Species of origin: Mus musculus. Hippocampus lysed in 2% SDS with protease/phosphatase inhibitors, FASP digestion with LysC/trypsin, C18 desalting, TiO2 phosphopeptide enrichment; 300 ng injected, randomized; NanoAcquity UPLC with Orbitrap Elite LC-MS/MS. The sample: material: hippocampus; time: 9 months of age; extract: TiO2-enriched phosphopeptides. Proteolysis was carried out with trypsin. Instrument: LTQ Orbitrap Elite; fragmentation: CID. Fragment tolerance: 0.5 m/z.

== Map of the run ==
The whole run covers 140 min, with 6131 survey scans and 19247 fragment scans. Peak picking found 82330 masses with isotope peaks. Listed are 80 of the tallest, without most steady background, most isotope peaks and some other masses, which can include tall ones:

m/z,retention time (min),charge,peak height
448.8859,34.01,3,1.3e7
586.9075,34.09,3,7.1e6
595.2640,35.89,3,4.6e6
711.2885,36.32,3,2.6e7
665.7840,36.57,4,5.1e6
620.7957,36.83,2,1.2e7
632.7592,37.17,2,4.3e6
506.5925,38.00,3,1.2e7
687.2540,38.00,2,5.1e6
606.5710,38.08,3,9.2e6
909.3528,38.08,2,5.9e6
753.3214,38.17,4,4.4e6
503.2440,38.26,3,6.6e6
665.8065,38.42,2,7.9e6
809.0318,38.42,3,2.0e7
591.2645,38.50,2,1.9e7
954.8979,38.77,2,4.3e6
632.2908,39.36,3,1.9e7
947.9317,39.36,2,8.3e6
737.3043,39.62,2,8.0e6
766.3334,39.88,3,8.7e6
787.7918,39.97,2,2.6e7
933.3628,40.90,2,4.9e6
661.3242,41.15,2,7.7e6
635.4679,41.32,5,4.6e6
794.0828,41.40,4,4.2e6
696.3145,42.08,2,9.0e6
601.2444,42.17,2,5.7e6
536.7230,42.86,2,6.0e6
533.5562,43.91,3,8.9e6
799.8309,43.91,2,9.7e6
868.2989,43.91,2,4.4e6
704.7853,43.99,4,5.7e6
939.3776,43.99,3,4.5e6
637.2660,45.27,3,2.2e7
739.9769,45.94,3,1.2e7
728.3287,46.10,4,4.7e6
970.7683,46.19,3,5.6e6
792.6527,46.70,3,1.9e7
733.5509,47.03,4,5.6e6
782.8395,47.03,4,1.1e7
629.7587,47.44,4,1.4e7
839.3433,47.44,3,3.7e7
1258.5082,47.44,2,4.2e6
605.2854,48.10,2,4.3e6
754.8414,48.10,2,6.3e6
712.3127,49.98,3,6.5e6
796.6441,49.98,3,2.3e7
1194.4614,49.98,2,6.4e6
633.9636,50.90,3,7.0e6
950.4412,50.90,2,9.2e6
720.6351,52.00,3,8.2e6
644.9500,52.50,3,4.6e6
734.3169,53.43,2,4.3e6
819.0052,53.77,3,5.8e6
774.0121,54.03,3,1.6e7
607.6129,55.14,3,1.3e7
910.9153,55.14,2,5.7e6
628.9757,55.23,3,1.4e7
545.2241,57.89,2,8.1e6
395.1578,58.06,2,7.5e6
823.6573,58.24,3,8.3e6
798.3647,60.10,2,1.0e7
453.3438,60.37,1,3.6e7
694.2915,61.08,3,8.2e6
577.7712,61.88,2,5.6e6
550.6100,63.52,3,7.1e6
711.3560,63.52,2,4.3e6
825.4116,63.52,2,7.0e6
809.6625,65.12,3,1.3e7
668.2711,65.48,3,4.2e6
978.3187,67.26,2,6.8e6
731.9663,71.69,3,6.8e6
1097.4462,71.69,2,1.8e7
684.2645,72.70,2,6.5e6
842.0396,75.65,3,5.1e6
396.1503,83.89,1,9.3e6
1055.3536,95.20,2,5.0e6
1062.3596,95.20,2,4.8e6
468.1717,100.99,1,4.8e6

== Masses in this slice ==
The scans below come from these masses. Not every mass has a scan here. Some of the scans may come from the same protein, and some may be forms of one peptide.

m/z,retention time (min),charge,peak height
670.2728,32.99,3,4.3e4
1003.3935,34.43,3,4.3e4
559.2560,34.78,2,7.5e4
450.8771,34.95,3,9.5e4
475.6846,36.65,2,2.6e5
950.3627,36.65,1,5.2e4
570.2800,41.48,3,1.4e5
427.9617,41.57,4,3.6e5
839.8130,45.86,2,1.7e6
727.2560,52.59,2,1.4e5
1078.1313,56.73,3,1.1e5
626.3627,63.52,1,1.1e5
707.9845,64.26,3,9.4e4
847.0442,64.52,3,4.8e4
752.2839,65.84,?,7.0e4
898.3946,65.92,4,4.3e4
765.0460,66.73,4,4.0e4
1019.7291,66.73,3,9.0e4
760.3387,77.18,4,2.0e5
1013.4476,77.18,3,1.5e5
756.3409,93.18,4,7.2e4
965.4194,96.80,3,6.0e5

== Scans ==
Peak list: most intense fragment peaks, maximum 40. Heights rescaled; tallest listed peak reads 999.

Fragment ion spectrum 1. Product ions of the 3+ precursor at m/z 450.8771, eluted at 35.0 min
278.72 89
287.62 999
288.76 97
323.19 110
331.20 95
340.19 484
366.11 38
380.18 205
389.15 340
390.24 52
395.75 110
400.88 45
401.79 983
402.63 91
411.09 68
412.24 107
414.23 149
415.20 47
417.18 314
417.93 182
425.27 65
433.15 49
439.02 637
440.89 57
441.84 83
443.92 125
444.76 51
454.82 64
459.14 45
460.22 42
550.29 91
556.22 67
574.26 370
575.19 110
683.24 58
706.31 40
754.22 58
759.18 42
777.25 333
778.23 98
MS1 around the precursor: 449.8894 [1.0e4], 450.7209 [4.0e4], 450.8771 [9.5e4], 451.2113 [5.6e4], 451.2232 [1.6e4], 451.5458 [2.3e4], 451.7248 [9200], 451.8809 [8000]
Labelled peaks:
287.62 → y(5) 2+
323.19 → y(6) 2+
340.19 → b(7)-H3PO4 2+
380.18 → b(7)-H2O 2+
389.15 → b(7) 2+
425.27 → b(3)
459.14 → y(4)-H2O
556.22 → y(5)-H2O
574.26 → y(5)
575.19 → y(5) iso1
706.31 → b(6)
777.25 → b(7)
778.23 → b(7) iso1
Proposed peptide: SRT[Phospho]PPSAPSQSR (55%) / S[Phospho]RTPPSAPSQSR (35%)
The doubt is over which residue is modified.
Protein: Serine/arginine repetitive matrix protein 2 (Srrm2, Q8BTI8)

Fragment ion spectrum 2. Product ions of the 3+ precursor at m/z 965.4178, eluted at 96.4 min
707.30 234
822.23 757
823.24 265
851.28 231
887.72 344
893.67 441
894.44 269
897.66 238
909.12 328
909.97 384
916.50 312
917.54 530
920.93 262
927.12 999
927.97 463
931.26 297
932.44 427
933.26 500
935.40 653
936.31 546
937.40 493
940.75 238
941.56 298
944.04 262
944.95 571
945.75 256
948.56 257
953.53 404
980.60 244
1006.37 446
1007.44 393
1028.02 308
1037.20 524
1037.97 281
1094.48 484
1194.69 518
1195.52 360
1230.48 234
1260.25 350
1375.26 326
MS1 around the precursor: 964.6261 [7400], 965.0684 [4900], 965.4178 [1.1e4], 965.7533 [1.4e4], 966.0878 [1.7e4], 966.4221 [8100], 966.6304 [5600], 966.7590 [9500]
Labelled peaks:
707.30 → y(6)
822.23 → y(7)
823.24 → y(7) iso1
893.67 → y(25) 3+
917.54 → y(17) 2+
931.26 → b(19)-H3PO4 2+
933.26 → parent-H3PO4 3+
935.40 → y(8)
944.95 → b(18) 2+
980.60 → b(19) 2+ or y(19)-H2O 2+
1006.37 → y(9)
1037.20 → b(20) 2+
1094.48 → b(21) 2+
1194.69 → b(23) 2+
1260.25 → b(24) 2+
Proposed peptide: SEPSS[Phospho]PDHGSSAIEQDLAALDAEMTQK (40%) / SEPSSPDHGSS[Phospho]AIEQDLAALDAEMTQK (15%) / SEPS[Phospho]SPDHGSSAIEQDLAALDAEMTQK (10%) / SEPSSPDHGS[Phospho]SAIEQDLAALDAEMTQK (10%)
The doubt is over which residue is modified.
Protein: 1-phosphatidylinositol 4,5-bisphosphate phosphodiesterase beta-1 (Plcb1, Q9Z1B3), if the peptide is right

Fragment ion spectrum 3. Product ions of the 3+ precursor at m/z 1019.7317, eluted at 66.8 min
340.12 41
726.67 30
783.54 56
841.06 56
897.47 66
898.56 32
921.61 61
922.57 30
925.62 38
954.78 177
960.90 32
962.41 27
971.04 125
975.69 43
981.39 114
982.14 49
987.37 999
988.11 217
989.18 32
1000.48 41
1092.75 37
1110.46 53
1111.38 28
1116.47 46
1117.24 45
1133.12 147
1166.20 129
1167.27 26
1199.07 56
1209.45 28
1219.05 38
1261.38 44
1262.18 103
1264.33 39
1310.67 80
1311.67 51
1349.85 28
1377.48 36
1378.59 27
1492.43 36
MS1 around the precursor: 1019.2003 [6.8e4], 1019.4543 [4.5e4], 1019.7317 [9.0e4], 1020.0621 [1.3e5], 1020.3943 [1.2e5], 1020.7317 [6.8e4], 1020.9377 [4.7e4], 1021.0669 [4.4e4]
Labelled peaks:
340.12 → b(4)-H3PO4
726.67 → b(13) 2+
783.54 → b(14) 2+
897.47 → b(16) 2+
962.41 → y(8)-H3PO4
987.37 → parent-H3PO4 3+
1166.20 → y(10)-H3PO4
1167.27 → y(10)-H3PO4 iso1
1209.45 → b(11)
1262.18 → y(21) 2+
1264.33 → y(10)
1310.67 → y(22) 2+
1349.85 → b(24)-H3PO4 2+
1377.48 → y(11)
1378.59 → y(11) iso1
1492.43 → y(12)
Proposed peptide: KGAT[Phospho]PAEDDEDKDIDLFGS[Phospho]DEEEEDK (90%)
Protein: Elongation factor 1-delta (Eef1d, P57776)

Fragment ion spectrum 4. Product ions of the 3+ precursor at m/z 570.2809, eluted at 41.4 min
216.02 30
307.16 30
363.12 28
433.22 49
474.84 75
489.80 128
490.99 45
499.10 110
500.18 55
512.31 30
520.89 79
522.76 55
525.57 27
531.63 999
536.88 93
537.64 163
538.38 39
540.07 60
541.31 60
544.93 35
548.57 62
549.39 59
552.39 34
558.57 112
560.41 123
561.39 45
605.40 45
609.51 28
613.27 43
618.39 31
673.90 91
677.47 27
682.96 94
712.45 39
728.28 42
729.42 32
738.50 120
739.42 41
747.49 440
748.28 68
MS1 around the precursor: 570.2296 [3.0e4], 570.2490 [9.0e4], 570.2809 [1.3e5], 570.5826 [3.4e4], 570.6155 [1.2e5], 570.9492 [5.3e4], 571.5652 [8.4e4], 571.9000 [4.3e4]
Labelled peaks:
216.02 → b(2)
363.12 → y(3)
433.22 → y(7) 2+
489.80 → y(8) 2+
605.40 → b(10) 2+
613.27 → y(5)
618.39 → y(10) 2+
673.90 → b(11) 2+ or y(11)-H2O 2+
682.96 → y(11) 2+
728.28 → y(6)
738.50 → y(12)-H2O 2+
747.49 → y(12) 2+
Proposed peptide: SKEEQELHDIHSTR (99%)
Protein: Neuronal membrane glycoprotein M6-a (Gpm6a, P35802)

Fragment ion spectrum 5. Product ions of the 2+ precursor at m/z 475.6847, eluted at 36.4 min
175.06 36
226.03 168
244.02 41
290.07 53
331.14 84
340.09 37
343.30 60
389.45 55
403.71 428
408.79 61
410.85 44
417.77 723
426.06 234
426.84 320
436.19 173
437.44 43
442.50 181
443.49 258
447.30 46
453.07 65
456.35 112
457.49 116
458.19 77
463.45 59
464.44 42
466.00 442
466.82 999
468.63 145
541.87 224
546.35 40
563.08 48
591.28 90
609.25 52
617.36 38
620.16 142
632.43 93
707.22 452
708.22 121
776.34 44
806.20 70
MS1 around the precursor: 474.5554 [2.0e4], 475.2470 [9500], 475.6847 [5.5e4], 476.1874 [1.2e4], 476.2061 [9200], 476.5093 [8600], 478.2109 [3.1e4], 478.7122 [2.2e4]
Labelled peaks:
175.06 → y(1)
226.03 → b(3)-H2O
244.02 → b(3)
290.07 → y(2)
331.14 → b(4)
403.71 → y(6) 2+
426.84 → parent-H3PO4 2+
436.19 → y(3)-NH3
447.30 → y(7) 2+
453.07 → y(3)
466.82 → parent-H2O 2+
563.08 → b(6)-H3PO4
609.25 → y(5)-H3PO4
620.16 → y(4)
707.22 → y(5)
776.34 → b(7)
806.20 → y(6)
Proposed peptide: GSVSS[Phospho]YDR (95%)
Protein: Protein kinase C and casein kinase substrate in neurons protein 1 (Pacsin1, Q61644)

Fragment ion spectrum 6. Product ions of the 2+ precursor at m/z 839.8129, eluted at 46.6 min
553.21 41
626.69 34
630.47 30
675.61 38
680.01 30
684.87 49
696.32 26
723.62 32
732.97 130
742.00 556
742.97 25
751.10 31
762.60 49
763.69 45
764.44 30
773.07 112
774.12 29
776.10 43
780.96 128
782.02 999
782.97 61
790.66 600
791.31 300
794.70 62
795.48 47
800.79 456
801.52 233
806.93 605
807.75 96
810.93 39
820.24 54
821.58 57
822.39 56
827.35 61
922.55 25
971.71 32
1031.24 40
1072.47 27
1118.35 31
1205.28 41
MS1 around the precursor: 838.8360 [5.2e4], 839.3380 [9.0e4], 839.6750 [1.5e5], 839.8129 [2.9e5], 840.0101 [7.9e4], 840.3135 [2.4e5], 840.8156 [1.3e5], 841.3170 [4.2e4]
Labelled peaks:
553.21 → y(5)
790.66 → parent-H3PO4 2+
1031.24 → y(9)
1118.35 → y(10)
Proposed peptide: FYYSSGS[Phospho]SS[Phospho]PTHAK (30%) / FYYSSGSS[Phospho]S[Phospho]PTHAK (30%) / FYYSS[Phospho]GSSS[Phospho]PTHAK (10%) / FYYSSGS[Phospho]S[Phospho]SPTHAK (5%)
The doubt is over which residue is modified.
Protein: Claudin-11 (Cldn11, Q60771), if the peptide is right

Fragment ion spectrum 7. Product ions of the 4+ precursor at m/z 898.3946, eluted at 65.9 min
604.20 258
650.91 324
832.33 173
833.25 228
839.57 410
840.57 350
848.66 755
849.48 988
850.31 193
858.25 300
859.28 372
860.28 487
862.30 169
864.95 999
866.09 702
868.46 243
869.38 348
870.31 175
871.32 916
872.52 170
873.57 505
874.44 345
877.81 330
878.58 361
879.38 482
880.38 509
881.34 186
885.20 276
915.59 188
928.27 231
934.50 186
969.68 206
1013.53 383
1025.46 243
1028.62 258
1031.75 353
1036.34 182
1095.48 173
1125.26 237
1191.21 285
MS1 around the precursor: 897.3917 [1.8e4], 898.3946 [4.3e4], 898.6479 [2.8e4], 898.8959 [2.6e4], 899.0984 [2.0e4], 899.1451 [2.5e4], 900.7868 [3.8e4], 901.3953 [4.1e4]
Labelled peaks:
839.57 → y(16) 2+
934.50 → y(26) 3+
1013.53 → y(19) 2+
1031.75 → y(28) 3+
Proposed peptide: AQSVLYQSDLDESESC[Carbamidomethyl]TAEDGATSRPLSS[Phospho]PPGR (30%) / NIFPSLTNVSEVVTDQFLC[Carbamidomethyl]SGM[Oxidation]EEEDDNPC[Carbamidomethyl]K (15%) / AQSVLYQSDLDESESC[Carbamidomethyl]TAEDGATSRPLS[Phospho]SPPGR (5%)
Protein: Adhesion G protein-coupled receptor L1 (Adgrl1, Q80TR1), if the peptide is right

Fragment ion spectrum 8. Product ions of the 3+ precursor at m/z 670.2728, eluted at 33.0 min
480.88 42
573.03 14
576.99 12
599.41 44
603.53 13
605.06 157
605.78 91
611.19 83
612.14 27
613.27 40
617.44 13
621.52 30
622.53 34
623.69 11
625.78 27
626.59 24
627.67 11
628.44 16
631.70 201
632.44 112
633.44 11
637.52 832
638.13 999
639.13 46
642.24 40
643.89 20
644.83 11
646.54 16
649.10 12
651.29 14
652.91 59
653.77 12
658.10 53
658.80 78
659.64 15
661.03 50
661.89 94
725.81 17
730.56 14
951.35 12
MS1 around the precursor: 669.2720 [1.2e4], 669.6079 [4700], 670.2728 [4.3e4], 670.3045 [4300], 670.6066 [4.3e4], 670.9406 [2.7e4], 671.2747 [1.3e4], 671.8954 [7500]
Labelled peaks:
605.78 → y(5)
637.52 → parent-H3PO4 3+
642.24 → y(10) 2+
652.91 → b(12)-H3PO4 2+
Proposed peptide: GGS[Phospho]GYHSRS[Phospho]PTRQESSR (20%) / GGSGYHSRS[Phospho]PTRQESS[Phospho]R (15%) / GGSGYHSRS[Phospho]PTRQES[Phospho]SR (15%) / GGSGYHS[Phospho]RS[Phospho]PTRQESSR (5%)
The doubt is over which residue is modified.
Protein: Serine/arginine repetitive matrix protein 2 (Srrm2, Q8BTI8), if the peptide is right

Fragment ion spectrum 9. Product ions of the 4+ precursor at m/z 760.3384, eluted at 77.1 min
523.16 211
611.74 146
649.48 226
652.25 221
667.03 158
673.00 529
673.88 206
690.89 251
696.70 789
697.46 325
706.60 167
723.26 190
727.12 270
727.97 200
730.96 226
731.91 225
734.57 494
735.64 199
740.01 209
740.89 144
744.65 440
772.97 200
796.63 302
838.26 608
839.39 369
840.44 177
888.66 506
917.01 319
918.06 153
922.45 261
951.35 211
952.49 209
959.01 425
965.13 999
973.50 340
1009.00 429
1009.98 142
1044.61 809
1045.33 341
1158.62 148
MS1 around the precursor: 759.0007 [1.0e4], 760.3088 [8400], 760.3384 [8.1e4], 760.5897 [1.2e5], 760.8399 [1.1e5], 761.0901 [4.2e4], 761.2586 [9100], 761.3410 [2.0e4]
Labelled peaks:
523.16 → y(4)
611.74 → b(17) 3+
649.48 → b(18) 3+
652.25 → y(5)
673.00 → b(19) 3+
696.70 → b(20) 3+
723.26 → y(6)
730.96 → b(14) 2+
734.57 → b(21) 3+
796.63 → b(23) 3+
838.26 → y(7)
839.39 → y(7) iso1
888.66 → b(25) 3+
917.01 → b(17) 2+
951.35 → y(8)
973.50 → b(18) 2+
1009.00 → b(19) 2+
1044.61 → b(20) 2+
1045.33 → b(9)
1158.62 → b(22) 2+
Proposed peptide: KSEPSS[Phospho]PDHGSSAIEQDLAALDAEM[Oxidation]TQK (65%) / KSEPS[Phospho]SPDHGSSAIEQDLAALDAEM[Oxidation]TQK (15%) / KS[Phospho]EPSSPDHGSSAIEQDLAALDAEM[Oxidation]TQK (15%)
The doubt is over which residue is modified.
Protein: 1-phosphatidylinositol 4,5-bisphosphate phosphodiesterase beta-1 (Plcb1, Q9Z1B3)

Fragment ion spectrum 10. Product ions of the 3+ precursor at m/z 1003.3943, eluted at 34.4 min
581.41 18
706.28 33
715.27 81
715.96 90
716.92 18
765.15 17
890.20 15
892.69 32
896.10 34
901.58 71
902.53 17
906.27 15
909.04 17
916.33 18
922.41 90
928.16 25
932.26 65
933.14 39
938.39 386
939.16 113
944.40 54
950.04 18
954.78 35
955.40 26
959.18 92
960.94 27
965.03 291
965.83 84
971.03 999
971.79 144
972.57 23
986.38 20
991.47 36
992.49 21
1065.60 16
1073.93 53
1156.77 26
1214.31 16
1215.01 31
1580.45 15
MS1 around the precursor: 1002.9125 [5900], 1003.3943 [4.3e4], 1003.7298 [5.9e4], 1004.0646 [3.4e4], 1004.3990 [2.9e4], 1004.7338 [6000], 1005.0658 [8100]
Labelled peaks:
715.27 → y(13) 2+
901.58 → y(16) 2+
922.41 → b(16)-H3PO4 2+
928.16 → y(25)-H3PO4 3+
959.18 → y(17) 2+
960.94 → y(25) 3+
971.03 → parent-H3PO4 3+
1073.93 → y(19) 2+
Proposed peptide: KGS[Phospho]LDS[Phospho]DNDDEKDPQHSSNATHHADK (75%) / KGS[Phospho]LDSDNDDEKDPQHS[Phospho]SNATHHADK (5%)
The doubt is over which residue is modified.
Protein: Anion exchange protein (Slc4a4, E9Q8N8), if the peptide is right

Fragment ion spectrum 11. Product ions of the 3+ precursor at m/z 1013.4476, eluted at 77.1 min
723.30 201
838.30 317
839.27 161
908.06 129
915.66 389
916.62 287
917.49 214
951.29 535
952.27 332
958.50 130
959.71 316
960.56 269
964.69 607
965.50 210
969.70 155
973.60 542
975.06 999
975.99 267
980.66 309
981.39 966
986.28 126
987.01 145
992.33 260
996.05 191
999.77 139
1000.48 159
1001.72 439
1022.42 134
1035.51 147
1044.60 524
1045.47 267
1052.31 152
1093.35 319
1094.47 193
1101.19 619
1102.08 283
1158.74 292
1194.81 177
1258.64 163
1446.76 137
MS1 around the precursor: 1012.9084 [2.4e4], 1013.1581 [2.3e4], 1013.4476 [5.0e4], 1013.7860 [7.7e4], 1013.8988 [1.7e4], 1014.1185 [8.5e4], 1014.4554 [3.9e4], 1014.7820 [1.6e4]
Labelled peaks:
723.30 → y(6)
838.30 → y(7)
839.27 → y(7) iso1
908.06 → b(8) or b(17)-H2O 2+
951.29 → y(8)
952.27 → y(8) iso1
973.60 → b(18) 2+
980.66 → parent-H3PO4 3+
1022.42 → y(9)
1035.51 → b(20)-H2O 2+
1044.60 → b(20) 2+
1052.31 → b(21)-H3PO4 2+
1093.35 → y(10)
1094.47 → y(10) iso1
1101.19 → b(21) 2+
1158.74 → b(22) 2+
1258.64 → b(24) 2+
1446.76 → b(27) 2+ or y(27)-H2O 2+
Proposed peptide: KSEPSS[Phospho]PDHGSSAIEQDLAALDAEM[Oxidation]TQK (55%) / KSEPS[Phospho]SPDHGSSAIEQDLAALDAEM[Oxidation]TQK (15%) / KS[Phospho]EPSSPDHGSSAIEQDLAALDAEM[Oxidation]TQK (5%) / KSEPSSPDHGSS[Phospho]AIEQDLAALDAEM[Oxidation]TQK (5%)
The doubt is over which residue is modified.
Protein: 1-phosphatidylinositol 4,5-bisphosphate phosphodiesterase beta-1 (Plcb1, Q9Z1B3)

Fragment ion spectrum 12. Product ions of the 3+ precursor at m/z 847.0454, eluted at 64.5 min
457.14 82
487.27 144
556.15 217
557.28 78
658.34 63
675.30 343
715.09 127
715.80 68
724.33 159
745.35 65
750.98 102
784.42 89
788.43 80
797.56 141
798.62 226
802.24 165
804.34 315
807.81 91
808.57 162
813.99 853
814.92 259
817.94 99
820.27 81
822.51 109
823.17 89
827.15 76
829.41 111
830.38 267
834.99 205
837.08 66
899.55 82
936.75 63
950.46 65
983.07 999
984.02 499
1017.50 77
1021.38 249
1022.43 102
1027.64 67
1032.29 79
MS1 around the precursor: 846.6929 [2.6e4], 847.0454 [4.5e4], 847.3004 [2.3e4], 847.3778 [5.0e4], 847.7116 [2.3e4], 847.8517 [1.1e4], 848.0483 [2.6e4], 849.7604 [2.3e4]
Labelled peaks:
487.27 → y(6)
556.15 → b(5)
557.28 → b(5) iso1
715.09 → b(13) 2+
724.33 → b(7)
784.42 → y(9)
813.99 → parent-H3PO4 3+
829.41 → b(16)-H3PO4 2+
950.46 → b(9)
1021.38 → b(10)
1022.43 → b(10) iso1
Proposed peptide: LSPEEPAPEAPET[Phospho]PETPEAPGGSAV (55%) / LSPEEPAPEAPETPET[Phospho]PEAPGGSAV (35%)
The doubt is over which residue is modified.
Protein: TSC22 domain family protein 3 (Tsc22d3, Q9Z2S7)

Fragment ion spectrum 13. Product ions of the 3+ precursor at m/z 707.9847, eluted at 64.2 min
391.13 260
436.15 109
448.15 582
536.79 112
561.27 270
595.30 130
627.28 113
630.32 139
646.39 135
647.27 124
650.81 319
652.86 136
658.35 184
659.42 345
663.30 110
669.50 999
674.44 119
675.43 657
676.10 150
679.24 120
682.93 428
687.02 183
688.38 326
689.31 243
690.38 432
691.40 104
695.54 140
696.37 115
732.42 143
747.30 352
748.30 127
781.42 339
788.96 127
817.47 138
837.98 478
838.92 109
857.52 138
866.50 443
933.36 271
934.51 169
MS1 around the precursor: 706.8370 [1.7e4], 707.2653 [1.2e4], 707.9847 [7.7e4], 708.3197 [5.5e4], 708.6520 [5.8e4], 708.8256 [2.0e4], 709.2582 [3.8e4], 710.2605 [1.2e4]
Labelled peaks:
391.13 → y(3)
448.15 → y(4)
536.79 → b(11)-H2O 2+
561.27 → y(5)
595.30 → b(12) 2+
652.86 → b(13) 2+
675.43 → parent-H3PO4 3+
679.24 → b(14)-H2O 2+
688.38 → b(14) 2+
690.38 → y(6)
691.40 → y(6) iso1
732.42 → y(15) 2+ or b(16)-H3PO4 2+
747.30 → y(7)
748.30 → y(7) iso1
781.42 → b(16) 2+
788.96 → y(16) 2+ or b(17)-H3PO4 2+
817.47 → b(18)-H3PO4 2+
837.98 → b(17) 2+
857.52 → b(18)-H2O 2+
866.50 → b(18) 2+
933.36 → y(9)
Proposed peptide: SS[Phospho]PPPLSGASEVDAGELGSER (75%) / S[Phospho]SPPPLSGASEVDAGELGSER (15%)
The doubt is over which residue is modified.
Protein: Protein C-mannosyl-transferase DPY19L1 (Dpy19l1, A6X919)

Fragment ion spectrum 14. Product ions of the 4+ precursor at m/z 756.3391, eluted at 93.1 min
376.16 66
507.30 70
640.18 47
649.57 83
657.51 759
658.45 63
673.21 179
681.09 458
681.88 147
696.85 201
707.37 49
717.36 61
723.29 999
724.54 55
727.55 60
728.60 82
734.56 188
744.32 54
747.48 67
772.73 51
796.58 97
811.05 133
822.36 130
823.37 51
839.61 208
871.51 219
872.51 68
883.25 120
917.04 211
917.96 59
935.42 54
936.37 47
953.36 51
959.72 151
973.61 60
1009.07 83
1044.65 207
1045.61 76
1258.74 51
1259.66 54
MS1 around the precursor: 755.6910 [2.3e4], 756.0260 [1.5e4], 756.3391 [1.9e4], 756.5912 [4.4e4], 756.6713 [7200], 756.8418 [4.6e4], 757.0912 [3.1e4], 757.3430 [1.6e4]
Labelled peaks:
376.16 → y(3)
507.30 → y(4)
649.57 → b(18) 3+
673.21 → b(19) 3+
696.85 → b(20) 3+
707.37 → y(6)
717.36 → y(13) 2+
734.56 → b(21) 3+
744.32 → y(21) 3+
796.58 → b(23) 3+
822.36 → y(7)
823.37 → y(7) iso1
839.61 → b(24) 3+
883.25 → b(25) 3+
917.04 → b(17) 2+ or b(26) 3+
935.42 → y(8)
973.61 → b(18) 2+
1009.07 → b(19) 2+
1044.65 → b(20) 2+
1258.74 → b(24) 2+
Proposed peptide: KSEPSS[Phospho]PDHGSSAIEQDLAALDAEMTQK (35%) / KSEPSSPDHGSS[Phospho]AIEQDLAALDAEMTQK (35%) / KSEPS[Phospho]SPDHGSSAIEQDLAALDAEMTQK (10%) / KS[Phospho]EPSSPDHGSSAIEQDLAALDAEMTQK (10%)
The doubt is over which residue is modified.
Protein: 1-phosphatidylinositol 4,5-bisphosphate phosphodiesterase beta-1 (Plcb1, Q9Z1B3)

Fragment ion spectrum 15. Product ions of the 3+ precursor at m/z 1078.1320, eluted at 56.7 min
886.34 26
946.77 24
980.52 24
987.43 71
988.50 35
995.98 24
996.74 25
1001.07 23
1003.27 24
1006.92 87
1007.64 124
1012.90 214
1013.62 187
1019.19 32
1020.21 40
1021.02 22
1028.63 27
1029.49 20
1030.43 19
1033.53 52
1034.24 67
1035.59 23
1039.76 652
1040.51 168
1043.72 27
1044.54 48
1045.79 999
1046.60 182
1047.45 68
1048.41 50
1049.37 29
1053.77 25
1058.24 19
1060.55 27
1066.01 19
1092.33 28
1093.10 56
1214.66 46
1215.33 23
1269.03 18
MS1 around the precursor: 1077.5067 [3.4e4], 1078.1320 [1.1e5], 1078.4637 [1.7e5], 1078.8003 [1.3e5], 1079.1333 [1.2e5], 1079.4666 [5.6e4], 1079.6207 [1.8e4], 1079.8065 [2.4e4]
Labelled peaks: none
Proposed peptide: no peptide assigned

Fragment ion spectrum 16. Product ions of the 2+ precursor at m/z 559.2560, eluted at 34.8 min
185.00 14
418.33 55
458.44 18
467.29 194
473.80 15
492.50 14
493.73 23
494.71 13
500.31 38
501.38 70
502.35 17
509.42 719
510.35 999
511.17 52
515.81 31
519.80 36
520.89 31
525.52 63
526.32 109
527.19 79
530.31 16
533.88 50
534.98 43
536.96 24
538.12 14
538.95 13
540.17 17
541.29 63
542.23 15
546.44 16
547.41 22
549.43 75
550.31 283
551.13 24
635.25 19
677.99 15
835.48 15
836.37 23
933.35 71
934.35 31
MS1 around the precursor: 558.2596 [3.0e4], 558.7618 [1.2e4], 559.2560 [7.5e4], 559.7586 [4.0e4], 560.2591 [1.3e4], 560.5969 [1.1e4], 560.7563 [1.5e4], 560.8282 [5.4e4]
Labelled peaks:
418.33 → y(9)-H3PO4 2+
467.29 → y(9) 2+
510.35 → parent-H3PO4 2+
515.81 → y(10) 2+
541.29 → y(5)
542.23 → y(5) iso1
550.31 → parent-H2O 2+
835.48 → y(9)-H3PO4
836.37 → y(8)
933.35 → y(9)
934.35 → y(9) iso1
Proposed peptide: SPPGGT[Phospho]HGSLK (75%) / SPPGGTHGS[Phospho]LK (15%)
The doubt is over which residue is modified.
Protein: Adhesion G protein-coupled receptor L1 (Adgrl1, Q80TR1)

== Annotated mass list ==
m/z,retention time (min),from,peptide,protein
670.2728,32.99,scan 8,GGS[Phospho]GYHSRS[Phospho]PTRQESSR (only a guess),"Srrm2, if the peptide is right"
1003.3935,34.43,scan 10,KGS[Phospho]LDS[Phospho]DNDDEKDPQHSSNATHHADK (uncertain),"Slc4a4, if the peptide is right"
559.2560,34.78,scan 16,SPPGGT[Phospho]HGSLK (site uncertain),Adgrl1
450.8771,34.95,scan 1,SRT[Phospho]PPSAPSQSR (site uncertain),Srrm2
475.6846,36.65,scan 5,GSVSS[Phospho]YDR,Pacsin1
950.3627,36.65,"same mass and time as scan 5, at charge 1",GSVSS[Phospho]YDR,Pacsin1
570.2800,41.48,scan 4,SKEEQELHDIHSTR,Gpm6a
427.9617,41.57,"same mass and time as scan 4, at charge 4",SKEEQELHDIHSTR,Gpm6a
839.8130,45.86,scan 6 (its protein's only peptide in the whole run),FYYSSGS[Phospho]SS[Phospho]PTHAK (only a guess),"Cldn11, if the peptide is right (rests on one peptide)"
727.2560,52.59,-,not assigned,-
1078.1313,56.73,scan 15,not assigned,-
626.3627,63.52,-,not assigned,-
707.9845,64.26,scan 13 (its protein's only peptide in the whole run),SS[Phospho]PPPLSGASEVDAGELGSER (site uncertain),Dpy19l1 (rests on one peptide)
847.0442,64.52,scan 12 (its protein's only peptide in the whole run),LSPEEPAPEAPET[Phospho]PETPEAPGGSAV (site uncertain),Tsc22d3 (rests on one peptide)
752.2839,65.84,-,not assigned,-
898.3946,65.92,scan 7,AQSVLYQSDLDESESC[Carbamidomethyl]TAEDGATSRPLSS[Phospho]PPGR (only a guess),"Adgrl1, if the peptide is right"
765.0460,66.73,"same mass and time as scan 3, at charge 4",KGAT[Phospho]PAEDDEDKDIDLFGS[Phospho]DEEEEDK,Eef1d
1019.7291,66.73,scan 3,KGAT[Phospho]PAEDDEDKDIDLFGS[Phospho]DEEEEDK,Eef1d
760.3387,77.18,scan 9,KSEPSS[Phospho]PDHGSSAIEQDLAALDAEM[Oxidation]TQK (site uncertain),Plcb1
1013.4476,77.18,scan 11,KSEPSS[Phospho]PDHGSSAIEQDLAALDAEM[Oxidation]TQK (site uncertain),Plcb1
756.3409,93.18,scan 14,KSEPSS[Phospho]PDHGSSAIEQDLAALDAEMTQK (site uncertain),Plcb1
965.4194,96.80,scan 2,SEPSS[Phospho]PDHGSSAIEQDLAALDAEMTQK (only a guess),"Plcb1, if the peptide is right"